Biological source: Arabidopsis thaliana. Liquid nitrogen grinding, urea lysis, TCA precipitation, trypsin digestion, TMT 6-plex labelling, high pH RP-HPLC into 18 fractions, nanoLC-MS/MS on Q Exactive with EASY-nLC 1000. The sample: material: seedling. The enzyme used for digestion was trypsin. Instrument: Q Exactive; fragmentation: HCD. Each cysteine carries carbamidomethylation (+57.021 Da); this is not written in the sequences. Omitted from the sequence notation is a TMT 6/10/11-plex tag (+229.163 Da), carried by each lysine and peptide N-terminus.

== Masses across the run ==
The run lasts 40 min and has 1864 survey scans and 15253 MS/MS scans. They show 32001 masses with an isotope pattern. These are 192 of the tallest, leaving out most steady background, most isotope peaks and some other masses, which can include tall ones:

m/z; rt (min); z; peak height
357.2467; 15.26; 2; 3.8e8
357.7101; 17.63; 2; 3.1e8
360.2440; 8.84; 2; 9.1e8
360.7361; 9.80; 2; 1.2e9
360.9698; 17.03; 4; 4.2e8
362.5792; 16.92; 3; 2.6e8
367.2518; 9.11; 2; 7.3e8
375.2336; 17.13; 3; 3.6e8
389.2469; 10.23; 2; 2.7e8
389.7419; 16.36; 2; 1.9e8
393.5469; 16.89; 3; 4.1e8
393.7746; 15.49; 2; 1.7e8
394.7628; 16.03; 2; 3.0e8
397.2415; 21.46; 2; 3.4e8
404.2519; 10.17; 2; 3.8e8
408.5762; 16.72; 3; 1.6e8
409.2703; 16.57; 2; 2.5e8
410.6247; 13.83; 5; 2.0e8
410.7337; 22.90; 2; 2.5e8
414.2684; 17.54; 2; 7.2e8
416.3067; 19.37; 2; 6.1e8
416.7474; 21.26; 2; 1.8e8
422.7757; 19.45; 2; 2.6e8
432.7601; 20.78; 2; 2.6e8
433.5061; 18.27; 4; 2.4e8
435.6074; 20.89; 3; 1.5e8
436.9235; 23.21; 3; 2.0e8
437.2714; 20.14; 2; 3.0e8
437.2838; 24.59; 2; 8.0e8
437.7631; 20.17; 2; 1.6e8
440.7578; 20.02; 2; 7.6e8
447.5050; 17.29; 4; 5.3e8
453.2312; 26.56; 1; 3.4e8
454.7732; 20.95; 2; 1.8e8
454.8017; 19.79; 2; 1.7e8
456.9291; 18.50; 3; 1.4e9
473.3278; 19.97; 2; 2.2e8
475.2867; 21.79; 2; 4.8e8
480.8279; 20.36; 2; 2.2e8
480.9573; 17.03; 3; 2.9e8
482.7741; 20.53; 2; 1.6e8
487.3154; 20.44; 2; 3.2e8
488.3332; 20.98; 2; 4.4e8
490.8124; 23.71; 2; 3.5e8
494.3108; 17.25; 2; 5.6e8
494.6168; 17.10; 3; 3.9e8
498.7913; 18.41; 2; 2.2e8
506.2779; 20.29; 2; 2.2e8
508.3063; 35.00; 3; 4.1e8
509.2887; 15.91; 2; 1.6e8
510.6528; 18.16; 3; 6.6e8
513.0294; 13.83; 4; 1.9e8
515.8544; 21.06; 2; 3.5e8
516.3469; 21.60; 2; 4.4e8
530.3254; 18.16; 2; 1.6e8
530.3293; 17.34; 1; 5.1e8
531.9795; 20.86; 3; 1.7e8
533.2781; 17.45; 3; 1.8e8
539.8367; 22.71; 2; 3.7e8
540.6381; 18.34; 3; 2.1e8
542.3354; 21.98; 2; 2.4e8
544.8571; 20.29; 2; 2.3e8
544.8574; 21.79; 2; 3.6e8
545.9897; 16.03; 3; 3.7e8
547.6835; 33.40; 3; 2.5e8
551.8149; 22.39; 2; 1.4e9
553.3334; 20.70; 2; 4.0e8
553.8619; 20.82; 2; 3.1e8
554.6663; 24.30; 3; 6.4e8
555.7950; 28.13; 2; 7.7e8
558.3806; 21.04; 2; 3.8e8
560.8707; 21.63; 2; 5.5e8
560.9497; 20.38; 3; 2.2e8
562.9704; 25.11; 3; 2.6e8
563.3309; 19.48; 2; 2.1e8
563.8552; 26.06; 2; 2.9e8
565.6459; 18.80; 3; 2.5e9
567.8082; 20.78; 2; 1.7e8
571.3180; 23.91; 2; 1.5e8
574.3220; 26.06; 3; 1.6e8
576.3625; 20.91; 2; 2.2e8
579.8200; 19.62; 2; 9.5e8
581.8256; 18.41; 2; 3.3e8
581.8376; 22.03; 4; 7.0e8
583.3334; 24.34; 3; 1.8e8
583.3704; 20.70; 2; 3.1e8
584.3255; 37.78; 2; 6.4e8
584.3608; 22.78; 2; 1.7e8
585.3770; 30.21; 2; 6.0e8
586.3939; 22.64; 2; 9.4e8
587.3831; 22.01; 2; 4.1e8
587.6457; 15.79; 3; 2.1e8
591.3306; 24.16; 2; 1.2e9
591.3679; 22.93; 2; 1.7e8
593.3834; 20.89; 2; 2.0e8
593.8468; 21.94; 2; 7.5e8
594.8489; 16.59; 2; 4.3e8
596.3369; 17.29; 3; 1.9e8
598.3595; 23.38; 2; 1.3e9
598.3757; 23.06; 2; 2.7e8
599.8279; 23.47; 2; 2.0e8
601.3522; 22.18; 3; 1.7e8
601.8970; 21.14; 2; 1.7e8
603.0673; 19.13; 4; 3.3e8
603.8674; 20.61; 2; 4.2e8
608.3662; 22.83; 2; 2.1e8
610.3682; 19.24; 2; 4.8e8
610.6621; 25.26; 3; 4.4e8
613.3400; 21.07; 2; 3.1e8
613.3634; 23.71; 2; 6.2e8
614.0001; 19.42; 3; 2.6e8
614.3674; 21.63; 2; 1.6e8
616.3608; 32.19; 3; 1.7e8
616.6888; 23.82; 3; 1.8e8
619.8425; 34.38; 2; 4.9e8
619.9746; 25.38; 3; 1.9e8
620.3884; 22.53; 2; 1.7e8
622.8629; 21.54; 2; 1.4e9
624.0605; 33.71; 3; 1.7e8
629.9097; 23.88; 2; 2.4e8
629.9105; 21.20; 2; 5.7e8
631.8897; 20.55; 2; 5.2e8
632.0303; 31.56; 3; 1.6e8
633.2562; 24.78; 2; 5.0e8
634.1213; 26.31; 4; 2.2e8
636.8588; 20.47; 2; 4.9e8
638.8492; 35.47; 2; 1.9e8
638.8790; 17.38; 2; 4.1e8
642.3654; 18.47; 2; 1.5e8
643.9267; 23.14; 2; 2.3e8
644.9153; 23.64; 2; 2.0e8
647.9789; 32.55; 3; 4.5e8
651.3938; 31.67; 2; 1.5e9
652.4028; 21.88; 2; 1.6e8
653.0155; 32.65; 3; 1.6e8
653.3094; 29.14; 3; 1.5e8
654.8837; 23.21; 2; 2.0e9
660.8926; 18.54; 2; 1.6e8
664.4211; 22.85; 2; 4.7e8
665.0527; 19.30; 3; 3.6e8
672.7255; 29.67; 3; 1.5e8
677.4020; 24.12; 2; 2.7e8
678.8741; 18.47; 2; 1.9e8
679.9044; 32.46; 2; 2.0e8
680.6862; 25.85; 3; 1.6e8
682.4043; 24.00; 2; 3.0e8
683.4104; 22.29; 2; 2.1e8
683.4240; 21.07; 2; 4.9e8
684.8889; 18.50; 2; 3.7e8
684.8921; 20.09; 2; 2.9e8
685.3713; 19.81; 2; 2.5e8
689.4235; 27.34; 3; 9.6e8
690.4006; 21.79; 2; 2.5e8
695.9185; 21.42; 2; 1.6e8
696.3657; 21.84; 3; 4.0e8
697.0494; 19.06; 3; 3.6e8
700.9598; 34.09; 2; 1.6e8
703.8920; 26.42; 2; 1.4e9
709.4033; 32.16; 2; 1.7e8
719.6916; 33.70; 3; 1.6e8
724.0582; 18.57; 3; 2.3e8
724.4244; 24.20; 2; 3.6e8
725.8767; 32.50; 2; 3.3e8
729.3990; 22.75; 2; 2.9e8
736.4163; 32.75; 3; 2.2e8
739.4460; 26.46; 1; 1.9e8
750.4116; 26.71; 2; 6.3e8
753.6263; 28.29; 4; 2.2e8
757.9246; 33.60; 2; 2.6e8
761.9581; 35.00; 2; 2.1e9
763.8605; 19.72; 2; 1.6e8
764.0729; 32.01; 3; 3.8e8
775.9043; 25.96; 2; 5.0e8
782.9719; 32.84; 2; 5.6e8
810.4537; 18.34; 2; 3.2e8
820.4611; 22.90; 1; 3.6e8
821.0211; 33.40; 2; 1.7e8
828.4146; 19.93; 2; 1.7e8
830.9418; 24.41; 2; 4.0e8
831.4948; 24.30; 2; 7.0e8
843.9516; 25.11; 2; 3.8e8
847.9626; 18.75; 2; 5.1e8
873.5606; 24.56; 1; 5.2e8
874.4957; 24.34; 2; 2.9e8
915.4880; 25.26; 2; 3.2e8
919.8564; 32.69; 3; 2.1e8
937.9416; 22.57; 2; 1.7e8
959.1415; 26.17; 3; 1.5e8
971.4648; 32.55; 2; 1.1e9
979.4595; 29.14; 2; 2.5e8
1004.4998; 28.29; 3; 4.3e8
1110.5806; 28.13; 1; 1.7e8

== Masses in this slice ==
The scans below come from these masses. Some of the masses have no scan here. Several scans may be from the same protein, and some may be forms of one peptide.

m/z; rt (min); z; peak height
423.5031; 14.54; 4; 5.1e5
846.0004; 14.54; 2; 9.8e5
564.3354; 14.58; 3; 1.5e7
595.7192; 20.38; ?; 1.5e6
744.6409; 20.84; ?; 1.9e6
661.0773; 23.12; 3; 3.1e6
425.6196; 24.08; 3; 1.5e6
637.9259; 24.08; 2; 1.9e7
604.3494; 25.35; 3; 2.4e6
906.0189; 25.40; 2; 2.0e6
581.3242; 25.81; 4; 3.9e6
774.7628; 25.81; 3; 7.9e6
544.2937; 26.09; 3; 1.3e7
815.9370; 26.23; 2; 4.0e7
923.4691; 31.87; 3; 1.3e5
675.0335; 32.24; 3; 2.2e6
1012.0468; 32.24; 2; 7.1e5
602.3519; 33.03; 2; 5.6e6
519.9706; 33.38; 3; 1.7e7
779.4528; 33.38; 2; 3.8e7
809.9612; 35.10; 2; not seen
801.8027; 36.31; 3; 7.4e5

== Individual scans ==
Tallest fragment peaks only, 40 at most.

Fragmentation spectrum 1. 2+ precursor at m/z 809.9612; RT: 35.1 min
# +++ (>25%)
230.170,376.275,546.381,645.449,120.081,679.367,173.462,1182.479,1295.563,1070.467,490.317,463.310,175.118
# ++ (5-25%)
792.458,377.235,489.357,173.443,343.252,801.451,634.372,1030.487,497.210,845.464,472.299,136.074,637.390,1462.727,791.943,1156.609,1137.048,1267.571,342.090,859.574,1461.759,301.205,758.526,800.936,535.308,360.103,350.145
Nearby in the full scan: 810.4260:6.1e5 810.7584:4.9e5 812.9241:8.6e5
Sequence: AFSVFLFN[+0.9840]SK (highly likely, 85%)
Matched peaks: 120.08 imm. F | 230.17 whole tag | 301.21 b1+ | 376.28 y1+ | 463.31 y2+ | 535.31 b3+ | 634.37 b4+ | 801.45 prec-NH3++ | 1156.61 b8+

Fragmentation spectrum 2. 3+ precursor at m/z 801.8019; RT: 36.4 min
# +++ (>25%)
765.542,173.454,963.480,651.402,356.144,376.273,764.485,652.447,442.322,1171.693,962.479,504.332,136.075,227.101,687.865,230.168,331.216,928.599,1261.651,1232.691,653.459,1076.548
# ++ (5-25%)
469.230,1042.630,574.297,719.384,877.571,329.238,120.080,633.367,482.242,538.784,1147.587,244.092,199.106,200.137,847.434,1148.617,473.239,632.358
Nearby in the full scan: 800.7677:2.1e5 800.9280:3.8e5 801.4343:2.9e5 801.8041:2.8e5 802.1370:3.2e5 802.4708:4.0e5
Sequence: VIPLIYNEPEEILFQK (almost certain, 99%)
Matched peaks: 120.08 imm. F | 136.08 imm. Y | 199.11 internal EP-CO | 227.10 internal EP | 230.17 whole tag | 244.09 internal NE | 329.24 b1+ | 356.14 internal EPE | 376.27 y1+ | 442.32 b2+ | 469.23 internal PEEI | 504.33 y2+ | 651.40 y3+ | 652.45 b4+ | 764.49 y4+ | 765.54 b5+ | 877.57 y5+ | 928.60 b6+ | 1042.63 b7+ | 1171.69 b8+ | 1232.69 y8+

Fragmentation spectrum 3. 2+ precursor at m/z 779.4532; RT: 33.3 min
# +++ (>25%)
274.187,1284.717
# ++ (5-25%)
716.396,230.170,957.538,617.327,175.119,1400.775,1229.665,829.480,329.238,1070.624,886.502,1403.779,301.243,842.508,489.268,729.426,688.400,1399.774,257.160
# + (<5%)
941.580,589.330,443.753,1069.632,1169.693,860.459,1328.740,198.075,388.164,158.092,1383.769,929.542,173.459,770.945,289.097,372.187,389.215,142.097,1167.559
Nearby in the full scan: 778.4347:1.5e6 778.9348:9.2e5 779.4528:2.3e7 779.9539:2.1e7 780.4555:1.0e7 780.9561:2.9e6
Sequence: VCQVIGAIVDVR (almost certain, 99%)
Matched peaks: 158.09 y1-NH3+ | 175.12 y1+ | 230.17 whole tag | 257.16 y2-NH3+ | 274.19 y2+ | 289.10 internal CQ | 301.24 a1+ | 329.24 b1+ | 372.19 y3-NH3+ | 388.16 internal CQV | 389.22 y3+ | 489.27 b2+ | 589.33 a3+ | 617.33 b3+ | 688.40 a4+ | 716.40 b4+ | 729.43 y7+ | 770.95 prec-NH3++ | 829.48 b5+ | 842.51 y8+ | 886.50 b6+ | 929.54 a7+ | 941.58 y9+ | 957.54 b7+ | 1069.63 y10+ | 1070.62 b8+ | 1169.69 b9+ | 1229.67 y11+ | 1284.72 b10+

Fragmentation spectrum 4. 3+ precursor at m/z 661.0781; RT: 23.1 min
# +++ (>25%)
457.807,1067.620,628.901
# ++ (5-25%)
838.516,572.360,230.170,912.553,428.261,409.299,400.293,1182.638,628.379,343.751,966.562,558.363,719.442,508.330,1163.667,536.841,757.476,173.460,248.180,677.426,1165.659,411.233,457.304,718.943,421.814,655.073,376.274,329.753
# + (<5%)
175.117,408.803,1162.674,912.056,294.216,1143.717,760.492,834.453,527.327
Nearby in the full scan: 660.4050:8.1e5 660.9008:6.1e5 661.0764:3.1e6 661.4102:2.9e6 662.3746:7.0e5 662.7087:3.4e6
Sequence: KVLN[+0.9840]TGAPITVPVGR (almost certain, 99%)
Matched peaks: 175.12 y1+ | 230.17 whole tag | 294.22 b1++ | 343.75 b2++ | 400.29 b3++ | 411.23 y4-NH3+ | 428.26 y4+ | 457.81 b4++ | 508.33 b5++ | 527.33 y5+ | 536.84 b6++ | 572.36 b7++ | 628.38 y6+ | 655.07 prec-H2O+++ | 677.43 b9++ | 718.94 b10-H2O++ | 719.44 b10-NH3++ | 838.52 y8+ | 966.56 y10+ | 1067.62 y11+ | 1143.72 b7+ | 1182.64 y12+

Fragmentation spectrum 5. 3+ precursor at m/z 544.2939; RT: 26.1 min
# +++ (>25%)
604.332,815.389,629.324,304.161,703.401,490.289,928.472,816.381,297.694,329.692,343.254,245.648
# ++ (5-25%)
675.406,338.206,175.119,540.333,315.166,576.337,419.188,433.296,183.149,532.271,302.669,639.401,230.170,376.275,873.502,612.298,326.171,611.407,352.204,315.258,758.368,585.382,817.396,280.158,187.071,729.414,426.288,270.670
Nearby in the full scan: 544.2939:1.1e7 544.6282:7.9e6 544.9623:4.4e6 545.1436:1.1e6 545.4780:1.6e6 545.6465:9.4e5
Sequence: IM[+15.9949]NVLGEPIDER (almost certain, 99%)
Matched peaks: 175.12 y1+ | 187.07 internal GE | 230.17 whole tag | 304.16 y2+ | 315.17 y5++ | 315.26 a1+ | 326.17 internal PID | 343.25 b1+ | 419.19 y3+ | 426.29 b2-CH4SO+ | 490.29 b2+ | 532.27 y4+ | 540.33 b3-CH4SO+ | 576.34 a3+ | 604.33 b3+ | 612.30 y5-NH3+ | 629.32 y5+ | 639.40 b4-CH4SO+ | 675.41 a4+ | 703.40 b4+ | 758.37 y6+ | 815.39 y7+ | 873.50 b6+ | 928.47 y8+

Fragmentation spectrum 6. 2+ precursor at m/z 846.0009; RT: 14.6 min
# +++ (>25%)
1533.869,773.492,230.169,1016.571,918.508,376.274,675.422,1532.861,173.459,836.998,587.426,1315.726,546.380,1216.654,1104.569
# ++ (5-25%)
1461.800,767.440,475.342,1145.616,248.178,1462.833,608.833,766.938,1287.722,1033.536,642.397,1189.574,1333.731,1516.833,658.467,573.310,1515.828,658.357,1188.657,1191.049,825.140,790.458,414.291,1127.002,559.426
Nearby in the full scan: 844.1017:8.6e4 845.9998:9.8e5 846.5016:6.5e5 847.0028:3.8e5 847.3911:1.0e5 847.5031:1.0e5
Sequence: KADAGDEAVK (almost certain, 99%)
Matched peaks: 230.17 whole tag | 376.27 y1+ | 475.34 y2+ | 546.38 y3+ | 559.43 a1+ | 573.31 b7++ | 587.43 b1+ | 608.83 b8++ | 658.36 b9++ | 658.47 b2+ | 675.42 y4+ | 773.49 b3+ | 790.46 y5+ | 837.00 prec-H2O++ | 918.51 y7+ | 1016.57 b6+ | 1033.54 y8+ | 1104.57 y9+ | 1145.62 b7+ | 1188.66 a8+ | 1216.65 b8+ | 1287.72 a9+ | 1315.73 b9+

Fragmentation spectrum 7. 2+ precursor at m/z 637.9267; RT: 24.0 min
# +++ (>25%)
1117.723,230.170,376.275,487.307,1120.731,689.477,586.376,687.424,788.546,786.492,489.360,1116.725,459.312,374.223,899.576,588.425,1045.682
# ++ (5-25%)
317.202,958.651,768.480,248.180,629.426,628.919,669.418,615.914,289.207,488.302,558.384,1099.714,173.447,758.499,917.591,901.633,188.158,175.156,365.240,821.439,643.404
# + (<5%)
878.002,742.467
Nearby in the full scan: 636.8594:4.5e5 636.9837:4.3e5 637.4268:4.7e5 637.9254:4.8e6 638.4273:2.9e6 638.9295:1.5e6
Sequence: SGIVTVIK (almost certain, 99%)
Matched peaks: 230.17 whole tag | 289.21 a1+ | 317.20 b1+ | 374.22 b2+ | 376.28 y1+ | 459.31 a3+ | 487.31 b3+ | 489.36 y2+ | 558.38 a4+ | 586.38 b4+ | 588.43 y3+ | 628.92 prec-H2O++ | 629.43 prec-H2O++ iso1 | 669.42 b5-H2O+ | 687.42 b5+ | 689.48 y4+ | 758.50 a6+ | 768.48 b6-H2O+ | 786.49 b6+ | 788.55 y5+ | 899.58 b7+ | 901.63 y6+ | 958.65 y7+

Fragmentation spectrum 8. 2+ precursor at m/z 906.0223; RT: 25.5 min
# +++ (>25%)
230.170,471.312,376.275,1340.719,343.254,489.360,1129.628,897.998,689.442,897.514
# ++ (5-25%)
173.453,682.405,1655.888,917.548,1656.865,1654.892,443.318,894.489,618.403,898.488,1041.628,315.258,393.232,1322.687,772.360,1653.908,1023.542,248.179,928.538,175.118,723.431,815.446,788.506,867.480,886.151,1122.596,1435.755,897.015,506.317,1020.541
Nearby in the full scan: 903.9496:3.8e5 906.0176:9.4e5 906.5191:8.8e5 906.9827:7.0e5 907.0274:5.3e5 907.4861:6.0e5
Sequence: LQPNPDEVAEIK (almost certain, 99%)
Matched peaks: 230.17 whole tag | 315.26 a1+ | 343.25 b1+ | 376.28 y1+ | 443.32 a2+ | 471.31 b2+ | 489.36 y2+ | 618.40 y3+ | 682.41 b4+ | 689.44 y4+ | 788.51 y5+ | 894.49 b6+ | 897.02 prec-H2O++ | 897.51 prec-NH3++ | 917.55 y6+ | 1023.54 b7+ | 1122.60 b8+ | 1129.63 y8+ | 1322.69 b10+ | 1340.72 y10+ | 1435.76 b11+

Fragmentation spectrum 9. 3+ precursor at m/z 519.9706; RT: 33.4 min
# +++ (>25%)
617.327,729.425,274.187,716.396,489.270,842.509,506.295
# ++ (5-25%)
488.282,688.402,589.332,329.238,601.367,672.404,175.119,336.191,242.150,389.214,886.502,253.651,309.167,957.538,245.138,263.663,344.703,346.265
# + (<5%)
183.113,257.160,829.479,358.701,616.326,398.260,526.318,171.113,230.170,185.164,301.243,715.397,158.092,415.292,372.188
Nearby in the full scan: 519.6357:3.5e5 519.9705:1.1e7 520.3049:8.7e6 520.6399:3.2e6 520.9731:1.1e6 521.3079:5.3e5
Same neutral mass as scan 3, at another charge and at about the same time. The peaks in common include that scan's b5+, b6+, b7+, y1+, y2+, y3+, y7+ and y8+.
Sequence: VCQVIGAIVDVR (almost certain, 99%)
Matched peaks: 158.09 y1-NH3+ | 171.11 internal IG | 175.12 y1+ | 230.17 whole tag | 242.15 internal IGA | 257.16 y2-NH3+ | 274.19 y2+ | 301.24 a1+ | 329.24 b1+ | 372.19 y3-NH3+ | 389.21 y3+ | 488.28 y4+ | 489.27 b2+ | 526.32 y10-H2O++ | 589.33 a3+ | 601.37 y5+ | 617.33 b3+ | 672.40 y6+ | 688.40 a4+ | 716.40 b4+ | 729.43 y7+ | 829.48 b5+ | 842.51 y8+ | 886.50 b6+ | 957.54 b7+

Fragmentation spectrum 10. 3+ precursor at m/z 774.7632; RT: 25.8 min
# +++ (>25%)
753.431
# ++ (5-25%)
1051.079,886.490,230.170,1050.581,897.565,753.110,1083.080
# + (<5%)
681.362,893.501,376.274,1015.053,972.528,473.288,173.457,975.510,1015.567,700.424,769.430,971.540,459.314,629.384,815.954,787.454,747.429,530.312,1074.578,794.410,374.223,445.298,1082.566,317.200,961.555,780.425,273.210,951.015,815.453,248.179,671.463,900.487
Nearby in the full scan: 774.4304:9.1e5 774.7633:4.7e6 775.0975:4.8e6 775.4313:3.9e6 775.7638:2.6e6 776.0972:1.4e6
Sequence: SGVGVASMGVMRPELVM[+15.9949]K (almost certain, 99%)
Matched peaks: 230.17 whole tag | 317.20 b1+ | 374.22 b2+ | 376.27 y1+ | 445.30 a3+ | 459.31 y2-CH4SO+ | 473.29 b3+ | 530.31 b4+ | 629.38 b5+ | 671.46 y4-CH4SO+ | 681.36 b12++ | 753.43 prec-CH4SO+++ | 787.45 b7+ | 794.41 b14++ | 900.49 b16++ | 961.56 y6+ | 975.51 b9+ | 1074.58 b10+

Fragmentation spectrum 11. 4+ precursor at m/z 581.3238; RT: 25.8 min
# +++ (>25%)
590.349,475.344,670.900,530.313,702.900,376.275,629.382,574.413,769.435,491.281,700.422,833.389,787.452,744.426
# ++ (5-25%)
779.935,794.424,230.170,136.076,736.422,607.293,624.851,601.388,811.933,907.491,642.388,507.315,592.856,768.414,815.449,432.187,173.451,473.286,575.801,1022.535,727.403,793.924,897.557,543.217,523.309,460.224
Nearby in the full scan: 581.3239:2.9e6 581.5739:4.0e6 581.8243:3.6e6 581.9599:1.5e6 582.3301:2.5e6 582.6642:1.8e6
Same neutral mass as scan 10, at another charge and at about the same time. Shared peaks include that scan's b3+, b4+, b5+, b7+, b14++ and y1+.
Sequence: SGVGVASMGVMRPELVM[+15.9949]K (more likely than not, 80%); alternatively SGVGVASMGVM[+15.9949]RPELVMK (less likely, 20%)
The site of the modification is ambiguous.
Matched peaks for the first candidate: 230.17 whole tag | 376.28 y1+ | 473.29 b3+ | 523.31 y2+ | 530.31 b4+ | 592.86 y8-CH4SO++ | 601.39 a5+ | 624.85 y8++ | 629.38 b5+ | 670.90 y10-CH4SO++ | 700.42 b6+ | 702.90 y10++ | 736.42 y11-CH4SO++ | 768.41 y11++ | 769.44 b7-H2O+ | 779.94 y12-CH4SO++ | 787.45 b7+ | 794.42 b14++ | 811.93 y12++ | 897.56 y6-CH4SO+

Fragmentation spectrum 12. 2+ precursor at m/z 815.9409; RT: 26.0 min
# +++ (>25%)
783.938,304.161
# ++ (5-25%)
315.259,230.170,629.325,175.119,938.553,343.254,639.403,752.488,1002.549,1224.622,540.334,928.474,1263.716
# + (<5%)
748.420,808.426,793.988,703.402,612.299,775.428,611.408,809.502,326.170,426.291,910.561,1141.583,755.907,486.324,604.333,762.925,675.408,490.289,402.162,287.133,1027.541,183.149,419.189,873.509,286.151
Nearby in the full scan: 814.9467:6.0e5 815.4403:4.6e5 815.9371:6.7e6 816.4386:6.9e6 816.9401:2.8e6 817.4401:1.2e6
The same neutral mass as scan 5, in a different charge state and at about the same time. The peaks in common include scan 5's b3+, b4+, b6+, y1+, y2+, y3+, y5+ and y8+.
Sequence: IM[+15.9949]NVLGEPIDER (almost certain, 99%)
Matched peaks: 175.12 y1+ | 230.17 whole tag | 286.15 y2-H2O+ | 287.13 y2-NH3+ | 304.16 y2+ | 315.26 a1+ | 326.17 internal PID | 343.25 b1+ | 402.16 y3-NH3+ | 419.19 y3+ | 426.29 b2-CH4SO+ | 490.29 b2+ | 540.33 b3-CH4SO+ | 604.33 b3+ | 612.30 y5-NH3+ | 629.33 y5+ | 639.40 b4-CH4SO+ | 675.41 a4+ | 703.40 b4+ | 752.49 b5-CH4SO+ | 783.94 prec-CH4SO++ | 873.51 b6+ | 928.47 y8+ | 938.55 b7-CH4SO+ | 1002.55 b7+ | 1027.54 y9+ | 1141.58 y10+ | 1224.62 y11-CH4SO+ | 1263.72 b10-CH4SO+

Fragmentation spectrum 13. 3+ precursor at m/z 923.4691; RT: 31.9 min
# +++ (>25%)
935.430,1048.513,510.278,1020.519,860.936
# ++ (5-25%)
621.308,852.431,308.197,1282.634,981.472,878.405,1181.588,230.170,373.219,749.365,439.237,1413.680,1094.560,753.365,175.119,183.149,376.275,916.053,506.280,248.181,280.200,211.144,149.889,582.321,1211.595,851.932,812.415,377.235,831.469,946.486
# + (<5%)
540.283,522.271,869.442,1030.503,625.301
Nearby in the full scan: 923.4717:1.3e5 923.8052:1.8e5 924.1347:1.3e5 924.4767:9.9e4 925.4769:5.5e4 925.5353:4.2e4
Sequence: FEDQEGLPPIMTSLEVQDHPTR (highly likely, 90%)
Matched peaks: 175.12 y1+ | 183.15 internal LP-CO | 211.14 internal LP | 230.17 whole tag | 308.20 internal LPP | 373.22 y3+ | 377.24 b1+ | 439.24 internal PPIM | 506.28 b2+ | 510.28 y4+ | 540.28 internal PPIMT | 621.31 b3+ | 625.30 y5+ | 749.37 b4+ | 753.37 y6+ | 812.42 y14++ | 851.93 y15-H2O++ | 852.43 y7+ | 860.94 y15++ | 878.41 b5+ | 935.43 b6+ | 981.47 y8+ | 1020.52 a7+ | 1030.50 b7-H2O+ | 1048.51 b7+ | 1094.56 y9+ | 1181.59 y10+ | 1282.63 y11+ | 1413.68 y12+

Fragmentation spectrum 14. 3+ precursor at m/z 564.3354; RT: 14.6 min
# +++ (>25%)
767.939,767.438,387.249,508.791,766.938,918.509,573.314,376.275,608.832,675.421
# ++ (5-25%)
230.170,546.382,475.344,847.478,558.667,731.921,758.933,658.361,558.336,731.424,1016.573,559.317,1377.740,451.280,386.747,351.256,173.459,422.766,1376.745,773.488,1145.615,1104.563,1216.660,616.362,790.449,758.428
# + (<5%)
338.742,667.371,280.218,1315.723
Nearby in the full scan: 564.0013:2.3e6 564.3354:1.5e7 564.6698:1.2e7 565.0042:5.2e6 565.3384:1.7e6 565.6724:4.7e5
Same neutral mass as scan 6, in a different charge state and at about the same time. The peaks in common include scan 6's b9++, y1+, y2+, y3+, y4+, y5+, y7+ and y9+.
Sequence: KADAGDEAVK (almost certain, 99%)
Matched peaks: 230.17 whole tag | 376.28 y1+ | 387.25 b3++ | 422.77 b4++ | 451.28 b5++ | 475.34 y2+ | 508.79 b6++ | 546.38 y3+ | 558.34 prec-H2O+++ | 558.67 prec-NH3+++ | 573.31 b7++ | 608.83 b8++ | 658.36 b9++ | 675.42 y4+ | 773.49 b3+ | 790.45 y5+ | 847.48 y6+ | 918.51 y7+ | 1016.57 b6+ | 1104.56 y9+ | 1145.62 b7+ | 1216.66 b8+ | 1315.72 b9+

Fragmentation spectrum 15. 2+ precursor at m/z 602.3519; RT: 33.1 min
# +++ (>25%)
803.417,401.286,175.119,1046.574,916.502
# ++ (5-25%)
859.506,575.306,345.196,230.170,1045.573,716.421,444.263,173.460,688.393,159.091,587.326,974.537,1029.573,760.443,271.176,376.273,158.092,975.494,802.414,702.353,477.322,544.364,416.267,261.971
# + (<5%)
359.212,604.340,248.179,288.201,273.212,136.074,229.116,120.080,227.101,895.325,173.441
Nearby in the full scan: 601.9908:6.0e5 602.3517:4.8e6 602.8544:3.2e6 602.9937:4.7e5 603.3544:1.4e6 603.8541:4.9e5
Sequence: DVMLDLLR (almost certain, 99%)
Matched peaks: 158.09 y1-NH3+ | 175.12 y1+ | 229.12 internal LD | 230.17 whole tag | 271.18 y2-NH3+ | 288.20 y2+ | 345.20 b1+ | 401.29 y3+ | 416.27 a2+ | 444.26 b2+ | 575.31 b3+ | 688.39 b4+ | 760.44 y6+ | 803.42 b5+ | 859.51 y7+ | 916.50 b6+ | 1029.57 b7+

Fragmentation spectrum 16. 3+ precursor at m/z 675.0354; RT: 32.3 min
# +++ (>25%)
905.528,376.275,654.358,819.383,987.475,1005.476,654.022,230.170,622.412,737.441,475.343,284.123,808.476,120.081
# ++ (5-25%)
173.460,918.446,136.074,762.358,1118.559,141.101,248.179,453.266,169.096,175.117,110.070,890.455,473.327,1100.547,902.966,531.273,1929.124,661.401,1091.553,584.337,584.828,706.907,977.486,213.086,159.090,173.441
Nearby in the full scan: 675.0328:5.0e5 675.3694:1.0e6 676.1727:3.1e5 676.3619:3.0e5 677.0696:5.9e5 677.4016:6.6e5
Sequence: WDSGSGVSLPADFVK (almost certain, 99%)
Matched peaks: 120.08 imm. F | 141.10 internal PA-CO | 159.09 imm. W | 169.10 internal PA | 230.17 whole tag | 284.12 internal PAD | 376.28 y1+ | 453.27 y6++ | 475.34 y2+ | 531.27 b2+ | 622.41 y3+ | 737.44 y4+ | 762.36 b5+ | 808.48 y5+ | 819.38 b6+ | 890.46 a7+ | 905.53 y6+ | 918.45 b7+ | 977.49 a8+ | 987.48 b8-H2O+ | 1005.48 b8+ | 1100.55 b9-H2O+ | 1118.56 b9+

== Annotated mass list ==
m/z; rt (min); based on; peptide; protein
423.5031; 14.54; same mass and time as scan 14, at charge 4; KADAGDEAVK; IPP1
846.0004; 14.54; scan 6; KADAGDEAVK; IPP1
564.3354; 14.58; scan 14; KADAGDEAVK; IPP1
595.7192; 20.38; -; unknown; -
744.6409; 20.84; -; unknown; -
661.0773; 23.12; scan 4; KVLN[+0.9840]TGAPITVPVGR; At5g08670 (or a close relative)
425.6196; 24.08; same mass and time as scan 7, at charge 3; SGIVTVIK; APS1
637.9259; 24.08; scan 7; SGIVTVIK; APS1
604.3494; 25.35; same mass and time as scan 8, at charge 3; LQPNPDEVAEIK; IPP1
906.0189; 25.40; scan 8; LQPNPDEVAEIK; IPP1
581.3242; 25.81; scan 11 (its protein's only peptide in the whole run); SGVGVASMGVMRPELVM[+15.9949]K (site uncertain); VHA-c2 (or a close relative) (rests on one peptide)
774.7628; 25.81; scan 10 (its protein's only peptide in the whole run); SGVGVASMGVMRPELVM[+15.9949]K; VHA-c2 (or a close relative) (rests on one peptide)
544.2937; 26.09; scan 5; IM[+15.9949]NVLGEPIDER; At5g08670 (or a close relative)
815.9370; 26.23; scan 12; IM[+15.9949]NVLGEPIDER; At5g08670 (or a close relative)
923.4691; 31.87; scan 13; FEDQEGLPPIMTSLEVQDHPTR; At5g08670 (or a close relative)
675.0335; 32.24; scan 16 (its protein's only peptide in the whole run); WDSGSGVSLPADFVK; DNAJ heat shock N-terminal domain-containing protein (A0A1P8AM23) (rests on one peptide)
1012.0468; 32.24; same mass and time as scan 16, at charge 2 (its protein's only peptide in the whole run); WDSGSGVSLPADFVK; DNAJ heat shock N-terminal domain-containing protein (A0A1P8AM23) (rests on one peptide)
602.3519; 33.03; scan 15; DVMLDLLR; APS1
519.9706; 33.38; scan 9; VCQVIGAIVDVR; At5g08670 (or a close relative)
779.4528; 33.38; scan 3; VCQVIGAIVDVR; At5g08670 (or a close relative)
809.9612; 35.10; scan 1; AFSVFLFN[+0.9840]SK; IPP1 (or a close relative)
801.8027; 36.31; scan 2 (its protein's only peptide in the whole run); VIPLIYNEPEEILFQK; GGH3 (rests on one peptide)

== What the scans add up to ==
- Scans 1, 6, 8 and 14: 3 peptides of Isopentenyl-diphosphate Delta-isomerase I, chloroplastic (IPP1, Q38929). These scans cover residues 113-122, 221-232 and 245-254 of its 291 residues. 1 of the peptides could also come from a close relative.
- Scans 3, 4, 5, 9, 12 and 13: 4 peptides of ATP synthase subunit beta-1, mitochondrial (At5g08670, P83483). These scans cover residues 86-119, 149-163 and 169-180 of its 556 residues. Each could also come from a close relative.
- Scans 7 and 15: 2 peptides of Glucose-1-phosphate adenylyltransferase small subunit, chloroplastic (APS1, P55228). These scans cover residues 307-314 and 503-510 of its 520 residues.